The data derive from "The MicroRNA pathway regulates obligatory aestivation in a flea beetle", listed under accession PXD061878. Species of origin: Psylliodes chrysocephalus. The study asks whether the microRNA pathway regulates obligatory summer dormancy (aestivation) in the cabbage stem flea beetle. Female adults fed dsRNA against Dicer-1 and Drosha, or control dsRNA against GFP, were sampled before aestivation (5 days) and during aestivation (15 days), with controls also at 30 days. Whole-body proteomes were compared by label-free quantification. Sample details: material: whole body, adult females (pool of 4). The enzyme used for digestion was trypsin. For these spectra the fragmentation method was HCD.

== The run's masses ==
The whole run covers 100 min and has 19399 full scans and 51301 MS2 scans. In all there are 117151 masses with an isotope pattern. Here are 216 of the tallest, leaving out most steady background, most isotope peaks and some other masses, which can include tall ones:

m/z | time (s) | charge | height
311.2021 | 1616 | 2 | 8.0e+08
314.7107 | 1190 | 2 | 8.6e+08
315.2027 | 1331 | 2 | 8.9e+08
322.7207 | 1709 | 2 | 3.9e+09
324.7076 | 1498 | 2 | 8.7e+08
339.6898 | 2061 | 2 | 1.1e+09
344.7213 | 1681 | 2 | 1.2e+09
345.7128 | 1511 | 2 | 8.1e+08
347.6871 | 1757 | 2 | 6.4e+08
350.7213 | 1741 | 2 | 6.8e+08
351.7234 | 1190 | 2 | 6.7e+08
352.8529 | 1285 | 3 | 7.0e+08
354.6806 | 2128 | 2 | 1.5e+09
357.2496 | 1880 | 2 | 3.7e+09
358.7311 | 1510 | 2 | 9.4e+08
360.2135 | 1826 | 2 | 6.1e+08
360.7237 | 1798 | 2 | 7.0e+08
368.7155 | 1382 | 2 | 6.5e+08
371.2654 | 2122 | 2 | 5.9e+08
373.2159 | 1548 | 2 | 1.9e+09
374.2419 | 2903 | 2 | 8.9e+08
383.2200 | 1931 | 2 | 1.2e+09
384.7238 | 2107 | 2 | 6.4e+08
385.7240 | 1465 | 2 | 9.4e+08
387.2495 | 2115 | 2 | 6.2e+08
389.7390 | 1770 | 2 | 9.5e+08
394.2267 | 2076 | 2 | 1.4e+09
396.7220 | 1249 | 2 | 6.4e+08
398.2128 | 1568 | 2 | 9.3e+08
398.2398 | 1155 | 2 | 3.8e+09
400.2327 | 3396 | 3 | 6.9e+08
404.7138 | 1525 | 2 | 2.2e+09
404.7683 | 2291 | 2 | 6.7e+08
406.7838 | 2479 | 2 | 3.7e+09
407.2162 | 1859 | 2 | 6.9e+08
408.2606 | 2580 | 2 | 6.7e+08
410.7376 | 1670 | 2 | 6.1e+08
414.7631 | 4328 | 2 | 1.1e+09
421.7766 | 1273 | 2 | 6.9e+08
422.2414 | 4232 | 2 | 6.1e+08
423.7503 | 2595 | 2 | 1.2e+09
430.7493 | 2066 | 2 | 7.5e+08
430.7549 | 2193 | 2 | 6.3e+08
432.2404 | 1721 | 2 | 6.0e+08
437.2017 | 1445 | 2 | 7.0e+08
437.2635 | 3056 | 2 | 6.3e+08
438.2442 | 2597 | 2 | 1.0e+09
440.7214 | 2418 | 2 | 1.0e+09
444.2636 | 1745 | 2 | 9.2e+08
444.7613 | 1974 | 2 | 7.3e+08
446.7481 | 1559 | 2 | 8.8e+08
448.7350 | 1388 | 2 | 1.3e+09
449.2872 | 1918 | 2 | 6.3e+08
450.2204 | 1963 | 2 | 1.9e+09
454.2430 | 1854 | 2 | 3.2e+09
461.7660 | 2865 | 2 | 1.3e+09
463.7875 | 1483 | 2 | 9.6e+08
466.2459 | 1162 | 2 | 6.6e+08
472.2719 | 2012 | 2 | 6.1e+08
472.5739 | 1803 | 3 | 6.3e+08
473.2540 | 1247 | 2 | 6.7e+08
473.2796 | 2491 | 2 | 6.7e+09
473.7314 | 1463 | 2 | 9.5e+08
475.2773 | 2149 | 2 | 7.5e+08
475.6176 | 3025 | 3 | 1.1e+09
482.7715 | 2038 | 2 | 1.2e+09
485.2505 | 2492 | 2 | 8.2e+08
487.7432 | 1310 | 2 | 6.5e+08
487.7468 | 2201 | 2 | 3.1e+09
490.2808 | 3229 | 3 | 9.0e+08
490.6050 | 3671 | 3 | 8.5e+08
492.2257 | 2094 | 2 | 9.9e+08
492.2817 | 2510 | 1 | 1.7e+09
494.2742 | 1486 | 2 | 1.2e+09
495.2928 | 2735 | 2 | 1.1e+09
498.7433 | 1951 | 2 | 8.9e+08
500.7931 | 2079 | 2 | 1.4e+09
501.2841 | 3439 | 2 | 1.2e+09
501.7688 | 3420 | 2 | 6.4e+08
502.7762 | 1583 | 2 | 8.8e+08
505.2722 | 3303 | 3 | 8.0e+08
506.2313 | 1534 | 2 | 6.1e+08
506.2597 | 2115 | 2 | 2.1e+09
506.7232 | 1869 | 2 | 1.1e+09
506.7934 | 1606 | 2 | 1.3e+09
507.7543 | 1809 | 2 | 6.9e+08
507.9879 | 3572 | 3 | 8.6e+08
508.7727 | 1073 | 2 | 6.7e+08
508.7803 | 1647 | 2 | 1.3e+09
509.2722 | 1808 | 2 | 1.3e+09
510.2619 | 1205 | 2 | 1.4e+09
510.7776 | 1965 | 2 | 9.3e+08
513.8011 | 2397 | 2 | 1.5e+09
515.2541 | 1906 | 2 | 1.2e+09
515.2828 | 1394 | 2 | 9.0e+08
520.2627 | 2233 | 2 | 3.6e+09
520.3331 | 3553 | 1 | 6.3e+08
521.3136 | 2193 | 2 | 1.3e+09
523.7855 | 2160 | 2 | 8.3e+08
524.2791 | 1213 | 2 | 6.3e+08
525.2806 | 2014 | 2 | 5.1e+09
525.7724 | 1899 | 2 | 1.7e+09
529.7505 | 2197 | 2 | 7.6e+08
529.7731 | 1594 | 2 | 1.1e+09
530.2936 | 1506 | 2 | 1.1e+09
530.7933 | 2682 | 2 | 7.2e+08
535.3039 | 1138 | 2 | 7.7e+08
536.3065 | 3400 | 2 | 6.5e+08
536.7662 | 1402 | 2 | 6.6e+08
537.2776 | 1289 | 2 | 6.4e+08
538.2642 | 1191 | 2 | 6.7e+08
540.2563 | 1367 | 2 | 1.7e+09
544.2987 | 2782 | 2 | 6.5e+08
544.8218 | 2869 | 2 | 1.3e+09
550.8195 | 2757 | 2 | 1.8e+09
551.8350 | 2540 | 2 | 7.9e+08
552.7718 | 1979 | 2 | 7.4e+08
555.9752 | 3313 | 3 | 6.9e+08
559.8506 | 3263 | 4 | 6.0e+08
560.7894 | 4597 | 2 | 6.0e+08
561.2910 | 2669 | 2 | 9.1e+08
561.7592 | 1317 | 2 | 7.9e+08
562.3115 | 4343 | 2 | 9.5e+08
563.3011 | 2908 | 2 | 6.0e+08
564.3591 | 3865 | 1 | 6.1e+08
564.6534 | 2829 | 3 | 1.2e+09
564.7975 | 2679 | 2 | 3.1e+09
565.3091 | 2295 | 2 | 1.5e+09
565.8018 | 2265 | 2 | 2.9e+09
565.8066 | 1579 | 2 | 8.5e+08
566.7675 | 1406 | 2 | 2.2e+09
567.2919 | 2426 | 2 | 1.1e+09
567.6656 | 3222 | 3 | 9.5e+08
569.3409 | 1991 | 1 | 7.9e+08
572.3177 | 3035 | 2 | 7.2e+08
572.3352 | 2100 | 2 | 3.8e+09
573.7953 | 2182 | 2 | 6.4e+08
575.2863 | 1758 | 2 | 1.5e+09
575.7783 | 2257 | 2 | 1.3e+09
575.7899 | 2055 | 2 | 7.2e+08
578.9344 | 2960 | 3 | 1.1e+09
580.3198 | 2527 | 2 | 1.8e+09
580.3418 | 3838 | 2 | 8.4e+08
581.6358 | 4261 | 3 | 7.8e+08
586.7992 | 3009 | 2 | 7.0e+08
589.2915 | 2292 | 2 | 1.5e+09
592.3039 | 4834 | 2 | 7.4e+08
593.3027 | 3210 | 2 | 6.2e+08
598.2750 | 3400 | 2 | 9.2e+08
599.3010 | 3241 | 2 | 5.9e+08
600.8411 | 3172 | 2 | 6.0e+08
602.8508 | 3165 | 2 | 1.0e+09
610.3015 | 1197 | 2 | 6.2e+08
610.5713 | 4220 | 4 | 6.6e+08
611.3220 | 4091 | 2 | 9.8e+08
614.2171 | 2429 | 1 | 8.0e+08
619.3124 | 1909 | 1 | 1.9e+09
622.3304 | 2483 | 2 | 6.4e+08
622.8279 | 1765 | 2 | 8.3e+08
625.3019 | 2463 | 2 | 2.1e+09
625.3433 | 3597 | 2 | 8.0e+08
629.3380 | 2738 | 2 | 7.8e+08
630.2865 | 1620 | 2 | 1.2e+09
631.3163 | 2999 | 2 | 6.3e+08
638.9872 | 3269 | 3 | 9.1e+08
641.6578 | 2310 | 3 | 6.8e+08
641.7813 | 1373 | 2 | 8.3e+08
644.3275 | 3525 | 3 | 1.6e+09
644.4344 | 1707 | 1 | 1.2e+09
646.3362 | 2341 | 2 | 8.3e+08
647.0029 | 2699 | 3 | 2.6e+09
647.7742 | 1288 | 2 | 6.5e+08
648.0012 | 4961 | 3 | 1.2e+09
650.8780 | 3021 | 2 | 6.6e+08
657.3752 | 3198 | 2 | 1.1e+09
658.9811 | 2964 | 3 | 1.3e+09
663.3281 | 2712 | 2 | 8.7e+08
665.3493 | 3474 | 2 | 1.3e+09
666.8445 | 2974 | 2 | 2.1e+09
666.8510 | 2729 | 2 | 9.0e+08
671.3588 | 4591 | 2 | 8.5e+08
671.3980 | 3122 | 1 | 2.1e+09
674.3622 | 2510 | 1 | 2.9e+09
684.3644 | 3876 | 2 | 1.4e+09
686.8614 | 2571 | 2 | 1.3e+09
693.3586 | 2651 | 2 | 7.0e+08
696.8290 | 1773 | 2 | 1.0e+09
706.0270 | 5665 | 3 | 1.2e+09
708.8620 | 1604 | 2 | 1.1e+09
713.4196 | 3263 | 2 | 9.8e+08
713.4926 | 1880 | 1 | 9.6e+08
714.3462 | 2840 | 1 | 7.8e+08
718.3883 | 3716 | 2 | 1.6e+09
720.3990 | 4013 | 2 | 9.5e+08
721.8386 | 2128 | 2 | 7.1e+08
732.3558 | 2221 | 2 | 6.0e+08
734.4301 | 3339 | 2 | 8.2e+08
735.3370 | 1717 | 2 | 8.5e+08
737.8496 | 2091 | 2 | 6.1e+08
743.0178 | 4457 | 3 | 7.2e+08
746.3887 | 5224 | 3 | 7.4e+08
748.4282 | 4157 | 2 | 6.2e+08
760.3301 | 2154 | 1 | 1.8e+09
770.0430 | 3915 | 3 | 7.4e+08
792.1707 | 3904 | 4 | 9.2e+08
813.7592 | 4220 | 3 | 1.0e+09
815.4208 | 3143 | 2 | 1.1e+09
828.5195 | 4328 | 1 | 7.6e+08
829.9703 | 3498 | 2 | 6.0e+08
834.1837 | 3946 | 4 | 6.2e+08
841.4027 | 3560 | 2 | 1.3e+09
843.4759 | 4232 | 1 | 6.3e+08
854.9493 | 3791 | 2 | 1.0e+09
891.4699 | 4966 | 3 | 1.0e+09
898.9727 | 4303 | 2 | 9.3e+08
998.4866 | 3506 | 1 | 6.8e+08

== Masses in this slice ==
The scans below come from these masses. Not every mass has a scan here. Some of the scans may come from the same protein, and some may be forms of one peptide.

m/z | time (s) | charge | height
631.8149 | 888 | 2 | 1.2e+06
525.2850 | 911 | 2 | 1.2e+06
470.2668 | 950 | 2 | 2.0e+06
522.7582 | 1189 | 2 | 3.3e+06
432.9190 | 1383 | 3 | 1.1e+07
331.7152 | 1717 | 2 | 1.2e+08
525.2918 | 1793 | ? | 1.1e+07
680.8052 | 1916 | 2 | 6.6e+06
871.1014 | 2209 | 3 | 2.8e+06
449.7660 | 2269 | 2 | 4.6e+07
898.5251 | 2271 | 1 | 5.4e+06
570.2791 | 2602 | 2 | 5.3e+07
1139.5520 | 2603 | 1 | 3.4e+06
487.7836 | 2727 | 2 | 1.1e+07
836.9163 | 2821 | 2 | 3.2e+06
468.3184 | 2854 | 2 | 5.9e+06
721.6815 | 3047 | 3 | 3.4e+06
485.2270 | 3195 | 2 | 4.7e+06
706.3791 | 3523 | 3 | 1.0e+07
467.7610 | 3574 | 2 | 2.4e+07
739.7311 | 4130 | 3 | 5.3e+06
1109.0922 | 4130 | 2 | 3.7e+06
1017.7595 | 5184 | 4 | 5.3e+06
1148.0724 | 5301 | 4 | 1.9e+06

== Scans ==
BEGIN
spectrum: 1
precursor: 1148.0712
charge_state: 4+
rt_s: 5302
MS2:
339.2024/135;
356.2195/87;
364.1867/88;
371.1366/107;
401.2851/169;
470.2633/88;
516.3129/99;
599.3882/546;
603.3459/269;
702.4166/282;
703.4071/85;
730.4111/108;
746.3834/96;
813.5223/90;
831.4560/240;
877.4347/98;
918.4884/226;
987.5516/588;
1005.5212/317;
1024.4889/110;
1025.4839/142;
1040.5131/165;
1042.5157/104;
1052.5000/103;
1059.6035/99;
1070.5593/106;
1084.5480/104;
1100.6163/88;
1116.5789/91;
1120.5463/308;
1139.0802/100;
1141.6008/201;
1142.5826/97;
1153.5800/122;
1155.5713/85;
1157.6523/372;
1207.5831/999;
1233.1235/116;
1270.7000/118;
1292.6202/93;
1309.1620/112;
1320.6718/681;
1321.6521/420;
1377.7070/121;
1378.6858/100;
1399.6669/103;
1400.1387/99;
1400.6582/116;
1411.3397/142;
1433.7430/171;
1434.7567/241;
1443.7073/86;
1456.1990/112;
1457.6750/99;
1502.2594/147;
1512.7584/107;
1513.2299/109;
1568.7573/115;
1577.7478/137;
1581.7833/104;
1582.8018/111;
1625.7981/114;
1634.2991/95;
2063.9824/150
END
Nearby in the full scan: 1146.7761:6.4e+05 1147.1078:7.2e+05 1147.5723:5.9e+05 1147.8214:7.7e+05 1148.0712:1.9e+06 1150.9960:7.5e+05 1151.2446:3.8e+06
Peak annotations:
| m/z | ion |
|---|---|
| 401.2851 | y3 |
| 516.3129 | y4 |
| 603.3459 | y5 |
| 702.4166 | y6 |
| 831.4560 | y7 |
| 918.4884 | y8 |
| 1005.5212 | y9 |
| 1120.5463 | y10 |
| 1207.5831 | y11 |
| 1320.6718 | y12 |
| 1433.7430 | y13 |
| 1309.1620 | y23(2+) |
| 1411.3397 | y36(3+) |
| 356.2195 | b3 |
| 470.2633 | b4 |
| 1042.5157 | b9 |
| 1155.5713 | b10 |
| 1577.7478 | b26(2+) |
| 1634.2991 | b27(2+) |
| 1024.4889 | b9-H2O |
| 1025.4839 | b9-NH3 |
| 1153.5800 | b19-H2O(2+) |
| 1568.7573 | b26-H2O(2+) |
| 1625.7981 | b27-NH3(2+) |
| 339.2024 | int. LPQ |
| 1434.7567 | y13 iso1 |
Suggested sequence: ELINSEENLLEEFC(+57.02)HLPQKPQEFITN(+0.98)IISDSSEVSDLLR isolated at M+2 0.40; ELINSEENLLEEFC(+57.02)HLPQ(+0.98)KPQEFITNIISDSSEVSDLLR isolated at M+2 0.25; ELINSEENLLEEFC(+57.02)HLPQKPQ(+0.98)EFITNIISDSSEVSDLLR isolated at M+2 0.20

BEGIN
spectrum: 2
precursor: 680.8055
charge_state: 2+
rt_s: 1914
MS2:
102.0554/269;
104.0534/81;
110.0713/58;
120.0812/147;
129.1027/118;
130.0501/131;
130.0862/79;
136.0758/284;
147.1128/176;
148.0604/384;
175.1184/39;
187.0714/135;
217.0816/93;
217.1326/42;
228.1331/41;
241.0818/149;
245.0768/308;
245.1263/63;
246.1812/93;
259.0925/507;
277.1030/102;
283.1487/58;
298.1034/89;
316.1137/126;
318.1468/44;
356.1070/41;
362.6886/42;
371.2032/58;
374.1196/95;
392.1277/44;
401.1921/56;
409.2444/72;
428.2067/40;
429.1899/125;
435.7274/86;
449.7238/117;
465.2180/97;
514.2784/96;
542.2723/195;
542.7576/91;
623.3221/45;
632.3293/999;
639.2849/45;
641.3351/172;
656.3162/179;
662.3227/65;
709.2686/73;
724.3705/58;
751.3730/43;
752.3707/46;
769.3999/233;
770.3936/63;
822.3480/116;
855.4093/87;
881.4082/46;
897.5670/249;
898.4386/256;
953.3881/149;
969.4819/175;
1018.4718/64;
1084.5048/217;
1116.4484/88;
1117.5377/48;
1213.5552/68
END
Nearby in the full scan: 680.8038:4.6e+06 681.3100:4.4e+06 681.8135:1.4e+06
Peak annotations:
| m/z | ion |
|---|---|
| 148.0604 | y1 |
| 277.1030 | y2 |
| 392.1277 | y3 |
| 429.1899 | b4 |
| 542.2723 | b5 |
| 656.3162 | b6 |
| 769.3999 | b7 |
| 898.4386 | b8 |
| 449.7238 | b8(2+) |
| 969.4819 | b9 |
| 1084.5048 | b10 |
| 542.7576 | b10(2+) |
| 1213.5552 | b11 |
| 130.0501 | y1-H2O |
| 259.0925 | y2-H2O |
| 374.1196 | y3-H2O |
| 639.2849 | b6-NH3 |
| 752.3707 | b7-NH3 |
| 881.4082 | b8-NH3 |
| 401.1921 | a4 |
| 514.2784 | a5 |
| 298.1034 | int. EAD-H2O |
| 316.1137 | int. EAD |
| 102.0554 | immonium E |
| 110.0713 | immonium H |
| 120.0812 | immonium F |
Suggested sequence: FGSHINLEADEE 0.99

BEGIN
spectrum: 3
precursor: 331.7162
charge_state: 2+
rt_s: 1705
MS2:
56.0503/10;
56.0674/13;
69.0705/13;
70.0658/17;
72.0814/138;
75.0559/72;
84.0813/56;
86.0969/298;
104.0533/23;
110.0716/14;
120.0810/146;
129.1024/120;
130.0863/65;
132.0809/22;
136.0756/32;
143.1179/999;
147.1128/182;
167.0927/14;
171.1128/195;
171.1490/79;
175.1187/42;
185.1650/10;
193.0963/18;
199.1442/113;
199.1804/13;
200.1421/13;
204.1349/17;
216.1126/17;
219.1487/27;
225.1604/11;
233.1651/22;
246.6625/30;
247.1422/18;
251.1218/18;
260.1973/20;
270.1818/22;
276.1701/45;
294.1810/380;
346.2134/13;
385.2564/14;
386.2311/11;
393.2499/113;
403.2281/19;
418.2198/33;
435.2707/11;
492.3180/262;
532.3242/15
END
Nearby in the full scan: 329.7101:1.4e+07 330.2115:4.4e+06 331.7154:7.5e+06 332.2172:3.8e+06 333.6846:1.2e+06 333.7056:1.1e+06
Peak annotations: none
Suggested sequence: none found

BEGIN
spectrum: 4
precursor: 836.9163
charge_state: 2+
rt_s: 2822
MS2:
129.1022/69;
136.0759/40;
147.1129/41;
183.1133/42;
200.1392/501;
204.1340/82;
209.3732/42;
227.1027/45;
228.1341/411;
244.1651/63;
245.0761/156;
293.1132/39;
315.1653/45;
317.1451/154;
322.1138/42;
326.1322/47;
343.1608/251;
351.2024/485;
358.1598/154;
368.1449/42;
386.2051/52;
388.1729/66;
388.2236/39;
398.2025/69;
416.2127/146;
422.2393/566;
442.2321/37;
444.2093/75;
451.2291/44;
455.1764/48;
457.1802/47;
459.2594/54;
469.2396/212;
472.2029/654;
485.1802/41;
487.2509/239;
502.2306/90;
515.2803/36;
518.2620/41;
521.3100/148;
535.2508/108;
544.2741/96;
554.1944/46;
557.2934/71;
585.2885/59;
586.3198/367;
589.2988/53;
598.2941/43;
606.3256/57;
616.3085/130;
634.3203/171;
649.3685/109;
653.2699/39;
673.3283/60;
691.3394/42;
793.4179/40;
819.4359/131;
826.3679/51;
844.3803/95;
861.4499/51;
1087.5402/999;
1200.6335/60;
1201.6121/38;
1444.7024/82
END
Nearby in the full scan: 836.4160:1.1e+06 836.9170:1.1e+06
Peak annotations:
| m/z | ion |
|---|---|
| 147.1129 | y1 |
| 244.1651 | y2 |
| 586.3198 | y6 |
| 861.4499 | y8 |
| 1087.5402 | y10 |
| 544.2741 | y10(2+) |
| 1200.6335 | y11 |
| 1444.7024 | y13 |
| 228.1341 | b2 |
| 343.1608 | b3 |
| 472.2029 | b4 |
| 585.2885 | b5 |
| 129.1022 | y1-H2O |
| 326.1322 | b3-NH3 |
| 455.1764 | b4-NH3 |
| 200.1392 | a2 |
| 315.1653 | a3 |
| 444.2093 | a4 |
| 557.2934 | a5 |
| 227.1027 | int. PE |
| 245.0761 | int. DE |
| 358.1598 | int. IDE |
| 502.2306 | int. PEFQ |
Suggested sequence: NIDEIPEFQPGSTPK isolated at M+1 0.99

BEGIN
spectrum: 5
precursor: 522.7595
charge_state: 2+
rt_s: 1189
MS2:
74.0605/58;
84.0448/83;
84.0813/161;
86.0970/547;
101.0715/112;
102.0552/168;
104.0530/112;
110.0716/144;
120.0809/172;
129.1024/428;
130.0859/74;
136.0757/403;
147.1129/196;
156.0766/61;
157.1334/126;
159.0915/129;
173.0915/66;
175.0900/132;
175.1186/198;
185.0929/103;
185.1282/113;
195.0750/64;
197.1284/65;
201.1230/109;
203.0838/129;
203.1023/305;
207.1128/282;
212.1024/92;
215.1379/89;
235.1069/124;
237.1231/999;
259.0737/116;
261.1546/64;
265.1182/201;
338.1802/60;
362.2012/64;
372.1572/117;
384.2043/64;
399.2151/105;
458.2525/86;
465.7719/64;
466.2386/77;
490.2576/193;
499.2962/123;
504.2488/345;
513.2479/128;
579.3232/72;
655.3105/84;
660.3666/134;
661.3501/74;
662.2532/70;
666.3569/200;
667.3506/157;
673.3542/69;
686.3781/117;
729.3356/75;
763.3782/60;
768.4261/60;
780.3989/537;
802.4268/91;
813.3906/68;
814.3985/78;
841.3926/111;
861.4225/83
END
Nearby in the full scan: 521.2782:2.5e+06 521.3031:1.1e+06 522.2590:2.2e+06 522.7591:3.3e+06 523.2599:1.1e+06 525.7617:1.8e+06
Peak annotations:
| m/z | ion |
|---|---|
| 175.1186 | y1 |
| 338.1802 | y2 |
| 466.2386 | y3 |
| 579.3232 | y4 |
| 666.3569 | y5 |
| 780.3989 | y6 |
| 265.1182 | b2 |
| 763.3782 | y6-NH3 |
| 74.0605 | a1 |
| 237.1231 | a2 |
| 84.0448 | immonium Q-NH3 |
| 86.0970 | immonium L/I |
| 101.0715 | immonium Q |
| 136.0757 | immonium Y |
Suggested sequence: TYNSLQYR 0.99

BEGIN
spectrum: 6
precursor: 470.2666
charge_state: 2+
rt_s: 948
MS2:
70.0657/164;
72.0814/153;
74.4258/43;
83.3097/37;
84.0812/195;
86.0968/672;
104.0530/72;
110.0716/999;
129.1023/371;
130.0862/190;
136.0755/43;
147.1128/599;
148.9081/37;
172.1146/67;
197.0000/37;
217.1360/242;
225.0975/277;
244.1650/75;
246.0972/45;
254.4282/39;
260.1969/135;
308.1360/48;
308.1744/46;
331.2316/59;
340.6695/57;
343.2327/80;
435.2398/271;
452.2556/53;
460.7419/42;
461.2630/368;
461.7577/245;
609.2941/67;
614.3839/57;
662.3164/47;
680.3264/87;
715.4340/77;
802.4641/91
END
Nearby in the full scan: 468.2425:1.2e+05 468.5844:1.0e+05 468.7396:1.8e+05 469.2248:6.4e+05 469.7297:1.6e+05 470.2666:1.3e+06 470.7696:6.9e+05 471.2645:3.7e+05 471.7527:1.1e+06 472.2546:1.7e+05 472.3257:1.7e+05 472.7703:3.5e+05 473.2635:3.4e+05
Peak annotations:
| m/z | ion |
|---|---|
| 147.1128 | y1 |
| 260.1969 | y2 |
| 331.2316 | y3 |
| 614.3839 | y6 |
| 715.4340 | y7 |
| 802.4641 | y8 |
| 225.0975 | b2 |
| 609.2941 | b6 |
| 680.3264 | b7 |
| 340.6695 | b7(2+) |
| 129.1023 | y1-H2O |
| 130.0862 | y1-NH3 |
| 308.1360 | b3-H2O |
| 662.3164 | b7-H2O |
| 461.2630 | parent-H2O(2+) |
| 461.7577 | parent-NH3(2+) |
| 70.0657 | immonium P |
| 72.0814 | immonium V |
| 84.0812 | immonium K-NH3 |
| 86.0968 | immonium L/I |
| 110.0716 | immonium H |
Suggested sequence: HSTPSVALK 0.99

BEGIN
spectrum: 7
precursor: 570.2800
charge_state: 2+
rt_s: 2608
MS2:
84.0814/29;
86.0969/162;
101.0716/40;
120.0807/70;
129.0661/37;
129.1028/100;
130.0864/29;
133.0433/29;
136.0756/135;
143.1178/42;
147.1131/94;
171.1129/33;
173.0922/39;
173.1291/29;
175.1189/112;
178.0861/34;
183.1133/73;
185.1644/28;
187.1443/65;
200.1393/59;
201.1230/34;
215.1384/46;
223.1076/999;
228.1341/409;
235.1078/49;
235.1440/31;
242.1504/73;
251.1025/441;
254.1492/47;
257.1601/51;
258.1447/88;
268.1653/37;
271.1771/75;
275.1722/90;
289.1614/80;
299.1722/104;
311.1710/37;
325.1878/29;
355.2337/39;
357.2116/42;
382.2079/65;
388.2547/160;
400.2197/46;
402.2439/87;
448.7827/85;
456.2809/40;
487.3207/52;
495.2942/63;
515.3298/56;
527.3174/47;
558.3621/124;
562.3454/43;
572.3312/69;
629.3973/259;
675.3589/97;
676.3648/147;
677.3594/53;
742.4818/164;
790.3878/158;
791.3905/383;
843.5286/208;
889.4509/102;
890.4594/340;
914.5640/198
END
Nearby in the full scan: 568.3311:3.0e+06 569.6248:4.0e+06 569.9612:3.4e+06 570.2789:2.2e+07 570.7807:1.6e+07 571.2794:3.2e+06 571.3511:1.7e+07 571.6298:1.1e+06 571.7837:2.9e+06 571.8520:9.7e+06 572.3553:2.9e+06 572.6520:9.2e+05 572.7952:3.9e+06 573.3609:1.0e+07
Peak annotations:
| m/z | ion |
|---|---|
| 175.1189 | y1 |
| 289.1614 | y2 |
| 402.2439 | y3 |
| 515.3298 | y4 |
| 675.3589 | y5 |
| 790.3878 | y6 |
| 889.4509 | y7 |
| 251.1025 | b2 |
| 223.1076 | a2 |
| 86.0969 | immonium L/I |
| 133.0433 | immonium C(cam) |
| 136.0756 | immonium Y |
Suggested sequence: SYVDC(+57.02)LLNR 0.99

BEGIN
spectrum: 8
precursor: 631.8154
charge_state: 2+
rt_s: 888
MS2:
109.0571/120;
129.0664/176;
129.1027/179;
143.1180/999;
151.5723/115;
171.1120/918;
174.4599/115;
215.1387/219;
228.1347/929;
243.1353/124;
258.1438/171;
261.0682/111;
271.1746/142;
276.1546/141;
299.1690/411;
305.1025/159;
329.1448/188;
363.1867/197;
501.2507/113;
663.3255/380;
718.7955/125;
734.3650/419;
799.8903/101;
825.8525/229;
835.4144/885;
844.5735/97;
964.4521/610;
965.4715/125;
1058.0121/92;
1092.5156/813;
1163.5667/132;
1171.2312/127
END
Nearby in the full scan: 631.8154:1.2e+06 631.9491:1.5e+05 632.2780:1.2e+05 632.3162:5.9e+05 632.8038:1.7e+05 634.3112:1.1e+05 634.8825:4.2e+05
Peak annotations: none
Suggested sequence: not identified

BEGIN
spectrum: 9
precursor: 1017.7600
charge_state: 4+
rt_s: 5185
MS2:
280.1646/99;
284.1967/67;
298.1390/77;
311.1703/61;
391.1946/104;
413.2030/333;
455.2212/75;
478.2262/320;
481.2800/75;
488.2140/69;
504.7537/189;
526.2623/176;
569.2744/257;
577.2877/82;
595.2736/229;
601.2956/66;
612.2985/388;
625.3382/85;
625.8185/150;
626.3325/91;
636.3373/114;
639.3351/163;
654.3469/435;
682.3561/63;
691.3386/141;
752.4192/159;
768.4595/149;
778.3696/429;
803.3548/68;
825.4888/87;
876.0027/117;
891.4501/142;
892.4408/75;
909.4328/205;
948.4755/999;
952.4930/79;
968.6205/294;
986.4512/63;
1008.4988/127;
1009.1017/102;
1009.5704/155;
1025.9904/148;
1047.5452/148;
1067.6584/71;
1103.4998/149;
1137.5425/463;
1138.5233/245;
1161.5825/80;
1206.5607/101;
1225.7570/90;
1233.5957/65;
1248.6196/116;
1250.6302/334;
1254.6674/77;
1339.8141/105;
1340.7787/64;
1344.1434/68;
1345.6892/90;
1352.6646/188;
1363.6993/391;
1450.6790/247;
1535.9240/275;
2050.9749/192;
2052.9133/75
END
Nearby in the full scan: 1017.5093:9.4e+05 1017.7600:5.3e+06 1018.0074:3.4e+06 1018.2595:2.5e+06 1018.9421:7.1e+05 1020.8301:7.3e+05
Peak annotations:
| m/z | ion |
|---|---|
| 391.1946 | y3 |
| 478.2262 | y4 |
| 691.3386 | y6 |
| 778.3696 | y7 |
| 891.4501 | y8 |
| 948.4755 | y9 |
| 1047.5452 | y10 |
| 1161.5825 | y11 |
| 1248.6196 | y12 |
| 1450.6790 | y14 |
| 2050.9749 | y19 |
| 1025.9904 | y19(2+) |
| 1352.6646 | y25(2+) |
| 612.2985 | b6 |
| 909.4328 | b9 |
| 1008.4988 | b10 |
| 1137.5425 | b11 |
| 1250.6302 | b12 |
| 1344.1434 | y25-NH3(2+) |
| 595.2736 | b6-NH3 |
| 1233.5957 | b12-NH3 |
| 1345.6892 | b13-H2O |
| 298.1390 | int. PAE |
| 413.2030 | int. PTVD |
| 488.2140 | int. PFEN |
| 601.2956 | int. PFENL |
| 639.3351 | int. PAEVEL |
| 654.3469 | int. PTVDLQ |
Suggested sequence: TGPENIPAEVELLPTVDLQPFENLSDSNVGLSNVSSER isolated at M+1 0.90

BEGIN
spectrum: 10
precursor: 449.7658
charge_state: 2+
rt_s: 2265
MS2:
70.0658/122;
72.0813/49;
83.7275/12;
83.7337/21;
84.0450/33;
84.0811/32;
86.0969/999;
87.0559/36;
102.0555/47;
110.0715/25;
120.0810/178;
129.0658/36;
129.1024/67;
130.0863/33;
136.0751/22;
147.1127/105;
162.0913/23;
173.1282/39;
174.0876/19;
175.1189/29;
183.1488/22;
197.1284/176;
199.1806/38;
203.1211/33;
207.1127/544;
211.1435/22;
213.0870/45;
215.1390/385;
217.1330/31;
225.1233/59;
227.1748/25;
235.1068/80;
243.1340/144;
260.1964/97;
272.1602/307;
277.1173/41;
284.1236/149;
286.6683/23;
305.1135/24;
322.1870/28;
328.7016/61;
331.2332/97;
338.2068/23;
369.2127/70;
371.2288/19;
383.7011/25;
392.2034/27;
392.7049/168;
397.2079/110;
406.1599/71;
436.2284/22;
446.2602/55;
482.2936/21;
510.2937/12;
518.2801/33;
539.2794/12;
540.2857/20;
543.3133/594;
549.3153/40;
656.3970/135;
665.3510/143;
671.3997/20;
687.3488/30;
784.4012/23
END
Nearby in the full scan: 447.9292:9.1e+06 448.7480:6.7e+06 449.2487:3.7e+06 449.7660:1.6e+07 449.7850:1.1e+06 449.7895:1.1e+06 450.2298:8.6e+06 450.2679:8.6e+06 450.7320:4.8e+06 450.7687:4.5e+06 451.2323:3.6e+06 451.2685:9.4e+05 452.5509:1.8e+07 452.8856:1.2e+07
Peak annotations:
| m/z | ion |
|---|---|
| 147.1127 | y1 |
| 260.1964 | y2 |
| 331.2332 | y3 |
| 446.2602 | y4 |
| 543.3133 | y5 |
| 272.1602 | y5(2+) |
| 656.3970 | y6 |
| 328.7016 | y6(2+) |
| 243.1340 | b2 |
| 129.1024 | y1-H2O |
| 130.0863 | y1-NH3 |
| 225.1233 | b2-H2O |
| 338.2068 | b3-H2O |
| 102.0555 | a1 |
| 215.1390 | a2 |
| 183.1488 | int. LP-CO |
| 199.1806 | int. IL-CO |
| 211.1435 | int. LP |
| 213.0870 | int. PD |
| 227.1748 | int. IL |
| 284.1236 | int. PDA |
| 397.2079 | int. LPDA |
| 70.0658 | immonium P |
| 84.0450 | immonium E-H2O |
| 84.0811 | immonium K-NH3 |
| 86.0969 | immonium L/I |
Suggested sequence: EILPDALK 0.99

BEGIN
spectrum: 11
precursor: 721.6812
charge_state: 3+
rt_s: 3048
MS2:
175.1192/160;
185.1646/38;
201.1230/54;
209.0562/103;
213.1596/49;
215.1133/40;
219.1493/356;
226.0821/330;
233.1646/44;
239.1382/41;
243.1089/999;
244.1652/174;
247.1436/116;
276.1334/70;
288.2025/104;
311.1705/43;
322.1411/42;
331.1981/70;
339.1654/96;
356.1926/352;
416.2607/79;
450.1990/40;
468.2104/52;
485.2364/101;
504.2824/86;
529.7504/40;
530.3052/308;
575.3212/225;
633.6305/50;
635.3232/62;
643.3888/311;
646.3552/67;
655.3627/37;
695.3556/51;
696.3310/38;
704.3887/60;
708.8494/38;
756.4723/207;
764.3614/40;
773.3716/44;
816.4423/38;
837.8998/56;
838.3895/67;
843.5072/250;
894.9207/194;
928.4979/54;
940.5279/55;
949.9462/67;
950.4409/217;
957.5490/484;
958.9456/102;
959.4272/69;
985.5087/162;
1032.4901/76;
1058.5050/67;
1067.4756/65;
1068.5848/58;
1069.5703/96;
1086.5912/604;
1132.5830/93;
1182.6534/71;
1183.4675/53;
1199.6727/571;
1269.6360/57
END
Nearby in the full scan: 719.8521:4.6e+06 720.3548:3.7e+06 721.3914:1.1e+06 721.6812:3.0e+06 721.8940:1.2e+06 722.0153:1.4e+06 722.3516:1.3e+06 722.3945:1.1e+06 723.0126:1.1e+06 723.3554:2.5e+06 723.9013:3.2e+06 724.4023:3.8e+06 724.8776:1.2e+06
Peak annotations:
| m/z | ion |
|---|---|
| 244.1652 | y2 |
| 331.1981 | y3 |
| 575.3212 | y5 |
| 646.3552 | y6 |
| 928.4979 | y9 |
| 985.5087 | y10 |
| 1132.5830 | y11 |
| 1269.6360 | y12 |
| 635.3232 | y12(2+) |
| 708.8494 | y13(2+) |
| 773.3716 | y14(2+) |
| 837.8998 | y15(2+) |
| 894.9207 | y16(2+) |
| 958.9456 | y17(2+) |
| 1032.4901 | y18(2+) |
| 247.1436 | b2 |
| 949.9462 | y17-H2O(2+) |
| 950.4409 | y17-NH3(2+) |
| 219.1493 | a2 |
Suggested sequence: VFQNEEFHFGPNAAPFSPK 0.99
Apparently also in the isolation window: NQLENSLLNQLR/2 at m/z 721.39, with y1 175.1192, b2 243.1089, y2 288.2025, b3 356.1926, y3 416.2607, b4 485.2364, y4 530.3052, y5 643.3888, y6 756.4723, y7 843.5072, y8 957.5490, y9 1086.5912, y10 1199.6727

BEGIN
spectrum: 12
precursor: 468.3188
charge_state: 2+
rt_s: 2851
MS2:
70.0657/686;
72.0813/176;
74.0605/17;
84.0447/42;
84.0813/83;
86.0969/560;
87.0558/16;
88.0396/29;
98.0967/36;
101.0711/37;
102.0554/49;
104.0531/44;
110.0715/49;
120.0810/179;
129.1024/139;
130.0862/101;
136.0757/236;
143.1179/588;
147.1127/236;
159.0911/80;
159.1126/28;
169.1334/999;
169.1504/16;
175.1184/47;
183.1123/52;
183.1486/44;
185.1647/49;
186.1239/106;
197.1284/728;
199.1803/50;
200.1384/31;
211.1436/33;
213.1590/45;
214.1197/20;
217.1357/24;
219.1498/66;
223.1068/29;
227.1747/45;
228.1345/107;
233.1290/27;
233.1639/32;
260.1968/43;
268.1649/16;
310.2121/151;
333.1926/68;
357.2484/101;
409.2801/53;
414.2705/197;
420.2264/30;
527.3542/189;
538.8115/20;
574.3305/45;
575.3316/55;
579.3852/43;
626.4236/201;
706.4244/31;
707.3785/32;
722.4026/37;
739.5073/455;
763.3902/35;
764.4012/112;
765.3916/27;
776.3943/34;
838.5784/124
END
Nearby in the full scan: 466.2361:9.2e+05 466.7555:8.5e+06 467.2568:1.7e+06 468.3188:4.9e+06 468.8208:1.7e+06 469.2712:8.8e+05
Peak annotations:
| m/z | ion |
|---|---|
| 147.1127 | y1 |
| 260.1968 | y2 |
| 357.2484 | y3 |
| 414.2705 | y4 |
| 527.3542 | y5 |
| 626.4236 | y6 |
| 739.5073 | y7 |
| 838.5784 | y8 |
| 197.1284 | b2 |
| 310.2121 | b3 |
| 409.2801 | b4 |
| 579.3852 | b6 |
| 129.1024 | y1-H2O |
| 130.0862 | y1-NH3 |
| 169.1334 | a2 |
| 183.1486 | int. PL-CO |
| 185.1647 | int. VI-CO |
| 211.1436 | int. PL |
| 213.1590 | int. VI |
| 268.1649 | int. LGP |
| 70.0657 | immonium P |
| 72.0813 | immonium V |
| 84.0813 | immonium K-NH3 |
| 86.0969 | immonium L/I |
Suggested sequence: PVIVLGPLK 0.99

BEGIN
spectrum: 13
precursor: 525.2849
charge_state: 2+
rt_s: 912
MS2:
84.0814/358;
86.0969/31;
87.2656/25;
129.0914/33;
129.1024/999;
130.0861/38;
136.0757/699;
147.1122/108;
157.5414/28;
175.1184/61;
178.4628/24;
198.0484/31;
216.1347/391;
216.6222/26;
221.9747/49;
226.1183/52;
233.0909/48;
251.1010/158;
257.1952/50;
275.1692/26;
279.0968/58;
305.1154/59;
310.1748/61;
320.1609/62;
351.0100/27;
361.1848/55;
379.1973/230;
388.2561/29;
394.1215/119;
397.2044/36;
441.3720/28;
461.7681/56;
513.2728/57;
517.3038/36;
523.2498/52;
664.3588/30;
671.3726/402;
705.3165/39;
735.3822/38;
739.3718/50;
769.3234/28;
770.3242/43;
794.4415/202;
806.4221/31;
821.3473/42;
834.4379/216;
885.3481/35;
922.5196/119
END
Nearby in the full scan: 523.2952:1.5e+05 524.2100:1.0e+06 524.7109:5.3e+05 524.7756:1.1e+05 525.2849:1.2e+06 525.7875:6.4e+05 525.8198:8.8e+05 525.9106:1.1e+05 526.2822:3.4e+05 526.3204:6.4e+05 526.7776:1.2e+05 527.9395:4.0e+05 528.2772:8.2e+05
Peak annotations:
| m/z | ion |
|---|---|
| 147.1122 | y1 |
| 275.1692 | y2 |
| 388.2561 | y3 |
| 671.3726 | y6 |
| 834.4379 | y7 |
| 216.1347 | b2 |
| 379.1973 | b3 |
| 129.1024 | y1-H2O |
| 130.0861 | y1-NH3 |
| 361.1848 | b3-H2O |
| 84.0814 | immonium K-NH3 |
| 86.0969 | immonium L/I |
| 136.0757 | immonium Y |
Suggested sequence: SKYPADIQK 0.75

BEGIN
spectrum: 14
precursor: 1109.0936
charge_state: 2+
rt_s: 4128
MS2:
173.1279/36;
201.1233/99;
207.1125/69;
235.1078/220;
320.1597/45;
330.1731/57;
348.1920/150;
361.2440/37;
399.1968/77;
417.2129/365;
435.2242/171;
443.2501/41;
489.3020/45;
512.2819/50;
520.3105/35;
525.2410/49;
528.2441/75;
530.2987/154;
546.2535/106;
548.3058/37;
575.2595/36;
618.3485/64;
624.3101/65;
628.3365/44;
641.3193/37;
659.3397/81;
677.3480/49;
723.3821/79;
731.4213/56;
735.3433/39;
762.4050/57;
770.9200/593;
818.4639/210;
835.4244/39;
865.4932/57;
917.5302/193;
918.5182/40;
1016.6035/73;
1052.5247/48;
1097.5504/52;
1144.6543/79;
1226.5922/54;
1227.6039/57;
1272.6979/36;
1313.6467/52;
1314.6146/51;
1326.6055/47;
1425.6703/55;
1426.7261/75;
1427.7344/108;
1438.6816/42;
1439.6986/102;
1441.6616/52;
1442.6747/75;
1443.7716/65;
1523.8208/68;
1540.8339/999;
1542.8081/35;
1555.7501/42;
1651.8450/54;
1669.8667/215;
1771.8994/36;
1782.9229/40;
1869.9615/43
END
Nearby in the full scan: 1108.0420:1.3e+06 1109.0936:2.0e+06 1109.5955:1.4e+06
Peak annotations:
| m/z | ion |
|---|---|
| 361.2440 | y3 |
| 489.3020 | y4 |
| 618.3485 | y5 |
| 731.4213 | y6 |
| 818.4639 | y7 |
| 917.5302 | y8 |
| 1016.6035 | y9 |
| 1144.6543 | y10 |
| 1272.6979 | y11 |
| 1443.7716 | y13 |
| 1540.8339 | y14 |
| 770.9200 | y14(2+) |
| 1669.8667 | y15 |
| 1869.9615 | y17 |
| 235.1078 | b2 |
| 348.1920 | b3 |
| 435.2242 | b4 |
| 548.3058 | b5 |
| 677.3480 | b6 |
| 1523.8208 | y14-NH3 |
| 762.4050 | y14-NH3(2+) |
| 1651.8450 | y15-H2O |
| 417.2129 | b4-H2O |
| 530.2987 | b5-H2O |
| 659.3397 | b6-H2O |
| 207.1125 | a2 |
| 520.3105 | a5 |
| 173.1279 | int. LS-CO |
| 201.1233 | int. LS |
| 443.2501 | int. LSIE |
| 525.2410 | int. PGNQQ |
| 624.3101 | int. PGNQQV |
Suggested sequence: SFLSIEPGNQQVVSLEQTIK 0.99

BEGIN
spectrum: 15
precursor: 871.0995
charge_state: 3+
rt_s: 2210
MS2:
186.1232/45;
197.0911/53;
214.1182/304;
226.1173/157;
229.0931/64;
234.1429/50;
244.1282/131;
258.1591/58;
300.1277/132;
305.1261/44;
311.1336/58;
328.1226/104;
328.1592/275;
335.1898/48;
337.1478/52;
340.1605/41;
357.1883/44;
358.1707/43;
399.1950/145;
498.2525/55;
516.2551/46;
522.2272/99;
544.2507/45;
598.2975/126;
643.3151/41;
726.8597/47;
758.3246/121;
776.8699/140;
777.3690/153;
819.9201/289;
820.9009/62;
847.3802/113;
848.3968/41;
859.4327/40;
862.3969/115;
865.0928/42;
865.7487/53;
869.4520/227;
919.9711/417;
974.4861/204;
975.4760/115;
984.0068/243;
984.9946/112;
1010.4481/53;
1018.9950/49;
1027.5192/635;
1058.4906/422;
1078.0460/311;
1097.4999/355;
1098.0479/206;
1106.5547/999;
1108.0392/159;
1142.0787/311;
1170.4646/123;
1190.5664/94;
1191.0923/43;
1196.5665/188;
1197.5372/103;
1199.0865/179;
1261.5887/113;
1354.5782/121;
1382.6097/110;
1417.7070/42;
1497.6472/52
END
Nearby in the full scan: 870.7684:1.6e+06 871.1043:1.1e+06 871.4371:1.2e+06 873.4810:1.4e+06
Peak annotations:
| m/z | ion |
|---|---|
| 726.8597 | y11(2+) |
| 819.9201 | y13(2+) |
| 869.4520 | y14(2+) |
| 919.9711 | y15(2+) |
| 984.0068 | y16(2+) |
| 1027.5192 | y17(2+) |
| 1078.0460 | y18(2+) |
| 1106.5547 | y19(2+) |
| 1142.0787 | y20(2+) |
| 1199.0865 | y21(2+) |
| 214.1182 | b2 |
| 328.1592 | b3 |
| 399.1950 | b4 |
| 975.4760 | y16-NH3(2+) |
| 1018.9950 | y17-NH3(2+) |
| 1098.0479 | y19-NH3(2+) |
| 1190.5664 | y21-NH3(2+) |
| 197.0911 | b2-NH3 |
| 311.1336 | b3-NH3 |
| 186.1232 | a2 |
| 865.0928 | parent-NH3(3+) |
| 229.0931 | int. NN |
| 300.1277 | int. NNA |
Suggested sequence: VNNAGTSQTVSVVVQYRPEEYNR isolated at M+1 0.90

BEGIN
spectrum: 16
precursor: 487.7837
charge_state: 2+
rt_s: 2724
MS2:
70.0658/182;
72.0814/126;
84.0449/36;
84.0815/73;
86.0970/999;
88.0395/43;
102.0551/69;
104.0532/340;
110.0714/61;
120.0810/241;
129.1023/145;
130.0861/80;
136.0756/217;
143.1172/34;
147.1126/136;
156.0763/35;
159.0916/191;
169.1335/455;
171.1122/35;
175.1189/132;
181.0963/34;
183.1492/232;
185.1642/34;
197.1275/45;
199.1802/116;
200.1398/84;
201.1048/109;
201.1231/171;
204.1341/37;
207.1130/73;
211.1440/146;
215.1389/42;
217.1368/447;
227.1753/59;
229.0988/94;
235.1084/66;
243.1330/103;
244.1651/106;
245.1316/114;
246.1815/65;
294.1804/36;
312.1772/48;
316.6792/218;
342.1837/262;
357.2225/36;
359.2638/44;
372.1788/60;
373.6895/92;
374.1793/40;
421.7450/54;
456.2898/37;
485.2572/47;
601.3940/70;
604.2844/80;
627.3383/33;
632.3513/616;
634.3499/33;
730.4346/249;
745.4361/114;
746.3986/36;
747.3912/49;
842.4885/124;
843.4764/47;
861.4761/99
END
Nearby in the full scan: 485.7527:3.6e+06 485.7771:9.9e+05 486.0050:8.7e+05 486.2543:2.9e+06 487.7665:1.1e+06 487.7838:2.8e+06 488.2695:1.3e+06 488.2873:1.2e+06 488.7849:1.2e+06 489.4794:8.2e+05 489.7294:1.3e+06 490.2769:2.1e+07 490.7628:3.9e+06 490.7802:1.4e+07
Peak annotations:
| m/z | ion |
|---|---|
| 147.1126 | y1 |
| 246.1815 | y2 |
| 359.2638 | y3 |
| 601.3940 | y5 |
| 730.4346 | y6 |
| 861.4761 | y7 |
| 245.1316 | b2 |
| 374.1793 | b3 |
| 129.1023 | y1-H2O |
| 130.0861 | y1-NH3 |
| 217.1368 | a2 |
| 372.1788 | int. EIE |
| 485.2572 | int. EIEL |
| 72.0814 | immonium V |
| 84.0449 | immonium E-H2O |
| 84.0815 | immonium K-NH3 |
| 86.0970 | immonium L/I |
| 102.0551 | immonium E |
| 104.0532 | immonium M |
Suggested sequence: LMEIELVK 0.99
Apparently also in the isolation window: MPLPVNFR/2 at m/z 487.27, with y1 175.1189, b2 229.0988, b3 342.1837, y5 632.3513, y6 745.4361, y7 842.4885

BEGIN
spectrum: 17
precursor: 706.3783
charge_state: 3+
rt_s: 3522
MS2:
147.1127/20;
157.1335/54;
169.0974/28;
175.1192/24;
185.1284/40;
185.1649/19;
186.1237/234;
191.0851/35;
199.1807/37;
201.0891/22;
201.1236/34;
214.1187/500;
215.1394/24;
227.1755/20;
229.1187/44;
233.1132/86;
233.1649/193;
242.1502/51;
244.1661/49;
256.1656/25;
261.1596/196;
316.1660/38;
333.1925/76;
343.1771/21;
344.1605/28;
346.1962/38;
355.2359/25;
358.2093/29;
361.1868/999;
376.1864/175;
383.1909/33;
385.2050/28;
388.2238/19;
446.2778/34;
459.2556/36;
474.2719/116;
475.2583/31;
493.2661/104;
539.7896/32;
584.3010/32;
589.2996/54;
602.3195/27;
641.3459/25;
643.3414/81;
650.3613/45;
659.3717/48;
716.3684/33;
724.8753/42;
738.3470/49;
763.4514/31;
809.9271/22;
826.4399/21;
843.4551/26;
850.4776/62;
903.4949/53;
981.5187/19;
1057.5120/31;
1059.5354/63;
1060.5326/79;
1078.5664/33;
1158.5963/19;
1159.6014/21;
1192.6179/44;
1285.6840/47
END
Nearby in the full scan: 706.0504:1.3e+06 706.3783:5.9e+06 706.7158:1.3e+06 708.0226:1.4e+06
Peak annotations: none
Suggested sequence: unknown

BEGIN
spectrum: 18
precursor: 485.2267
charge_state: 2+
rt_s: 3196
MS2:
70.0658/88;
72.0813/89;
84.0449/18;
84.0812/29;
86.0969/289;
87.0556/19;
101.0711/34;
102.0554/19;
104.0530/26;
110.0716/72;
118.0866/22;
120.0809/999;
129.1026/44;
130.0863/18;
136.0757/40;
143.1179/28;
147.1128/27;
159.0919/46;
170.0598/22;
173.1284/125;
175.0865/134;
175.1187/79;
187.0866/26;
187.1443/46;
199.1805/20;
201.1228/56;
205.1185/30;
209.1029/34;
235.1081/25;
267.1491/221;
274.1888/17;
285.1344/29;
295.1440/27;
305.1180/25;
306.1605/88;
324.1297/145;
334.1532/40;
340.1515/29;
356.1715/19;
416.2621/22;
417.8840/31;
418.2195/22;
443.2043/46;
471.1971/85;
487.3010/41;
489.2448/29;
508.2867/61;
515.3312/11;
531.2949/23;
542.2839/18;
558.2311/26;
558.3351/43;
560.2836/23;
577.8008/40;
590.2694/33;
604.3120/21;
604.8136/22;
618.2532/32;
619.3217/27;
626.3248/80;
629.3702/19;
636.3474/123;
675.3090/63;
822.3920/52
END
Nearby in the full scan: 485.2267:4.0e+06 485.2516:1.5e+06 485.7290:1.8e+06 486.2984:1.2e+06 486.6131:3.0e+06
Peak annotations:
| m/z | ion |
|---|---|
| 118.0866 | y1 |
| 205.1185 | y2 |
| 489.2448 | y4 |
| 560.2836 | y5 |
| 675.3090 | y6 |
| 295.1440 | b2 |
| 267.1491 | a2 |
| 324.1297 | int. DAH |
| 356.1715 | int. AHF |
| 443.2043 | int. AHFS |
| 471.1971 | int. FDAH |
| 72.0813 | immonium V |
| 110.0716 | immonium H |
| 120.0809 | immonium F |
Suggested sequence: FFDAHFSV 0.99

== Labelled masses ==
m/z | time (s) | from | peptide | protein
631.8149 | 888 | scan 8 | not assigned | -
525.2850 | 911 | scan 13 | SKYPADIQK (uncertain) | Mitochondrial fission 1 protein (A0A9P0CC70), if the peptide is right
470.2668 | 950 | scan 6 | HSTPSVALK | Uncharacterized protein (A0A9P0G777)
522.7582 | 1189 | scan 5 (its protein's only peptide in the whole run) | TYNSLQYR | Copper transport protein (A0A9P0D0T6) (rests on one peptide)
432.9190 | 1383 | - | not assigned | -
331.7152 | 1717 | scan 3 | not assigned | -
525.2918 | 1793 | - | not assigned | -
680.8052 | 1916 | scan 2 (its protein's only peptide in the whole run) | FGSHINLEADEE | Prefoldin subunit 4 (A0A9P0GFW0) (rests on one peptide)
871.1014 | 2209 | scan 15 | VNNAGTSQTVSVVVQYRPEEYNR isolated at M+1 | Disks large 1 tumor suppressor protein (A0A9P0CX04)
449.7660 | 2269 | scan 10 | EILPDALK | Uncharacterized protein (A0A9P0CS76)
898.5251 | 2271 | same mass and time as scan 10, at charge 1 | EILPDALK | Uncharacterized protein (A0A9P0CS76)
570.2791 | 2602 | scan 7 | SYVDC(+57.02)LLNR | Uncharacterized protein (A0A9P0CS76)
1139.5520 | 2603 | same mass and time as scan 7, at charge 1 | SYVDC(+57.02)LLNR | Uncharacterized protein (A0A9P0CS76)
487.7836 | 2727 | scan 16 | LMEIELVK | Disks large 1 tumor suppressor protein (A0A9P0CX04)
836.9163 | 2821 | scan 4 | NIDEIPEFQPGSTPK isolated at M+1 | Uncharacterized protein (A0A9P0G777)
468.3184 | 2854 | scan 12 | PVIVLGPLK | Disks large 1 tumor suppressor protein (A0A9P0CX04)
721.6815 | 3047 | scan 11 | VFQNEEFHFGPNAAPFSPK | Uncharacterized protein (A0A9P0G777)
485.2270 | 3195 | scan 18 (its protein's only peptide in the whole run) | FFDAHFSV | Glucose-methanol-choline oxidoreductase N-terminal domain-containing protein (A0A9P0G9U9) (rests on one peptide)
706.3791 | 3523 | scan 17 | not assigned | -
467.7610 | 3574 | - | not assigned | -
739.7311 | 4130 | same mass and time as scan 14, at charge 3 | SFLSIEPGNQQVVSLEQTIK | Mitochondrial fission 1 protein (A0A9P0CC70)
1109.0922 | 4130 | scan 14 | SFLSIEPGNQQVVSLEQTIK | Mitochondrial fission 1 protein (A0A9P0CC70)
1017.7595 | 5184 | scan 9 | TGPENIPAEVELLPTVDLQPFENLSDSNVGLSNVSSER isolated at M+1 | Uncharacterized protein (A0A9P0G777)
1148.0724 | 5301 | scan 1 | ELINSEENLLEEFC(+57.02)HLPQKPQEFITN(+0.98)IISDSSEVSDLLR isolated at M+2 (uncertain) | Uncharacterized protein (A0A9P0G777)

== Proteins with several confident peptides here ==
- Scans 1, 4, 6, 9 and 11: 5 peptides of Uncharacterized protein (PSYICH_LOCUS1629, A0A9P0G777). These scans cover residues 298-312, 314-332, 465-541 and 2803-2811 of its 3149 residues.
- Scans 7 and 10: 2 peptides of Uncharacterized protein (PSYICH_LOCUS5190, A0A9P0CS76). These scans cover residues 46-54 and 66-73 of its 130 residues.
- Scans 12, 15 and 16: 3 peptides of Disks large 1 tumor suppressor protein (PSYICH_LOCUS9972, A0A9P0CX04). These scans cover residues 105-112, 326-348 and 587-595 of its 775 residues.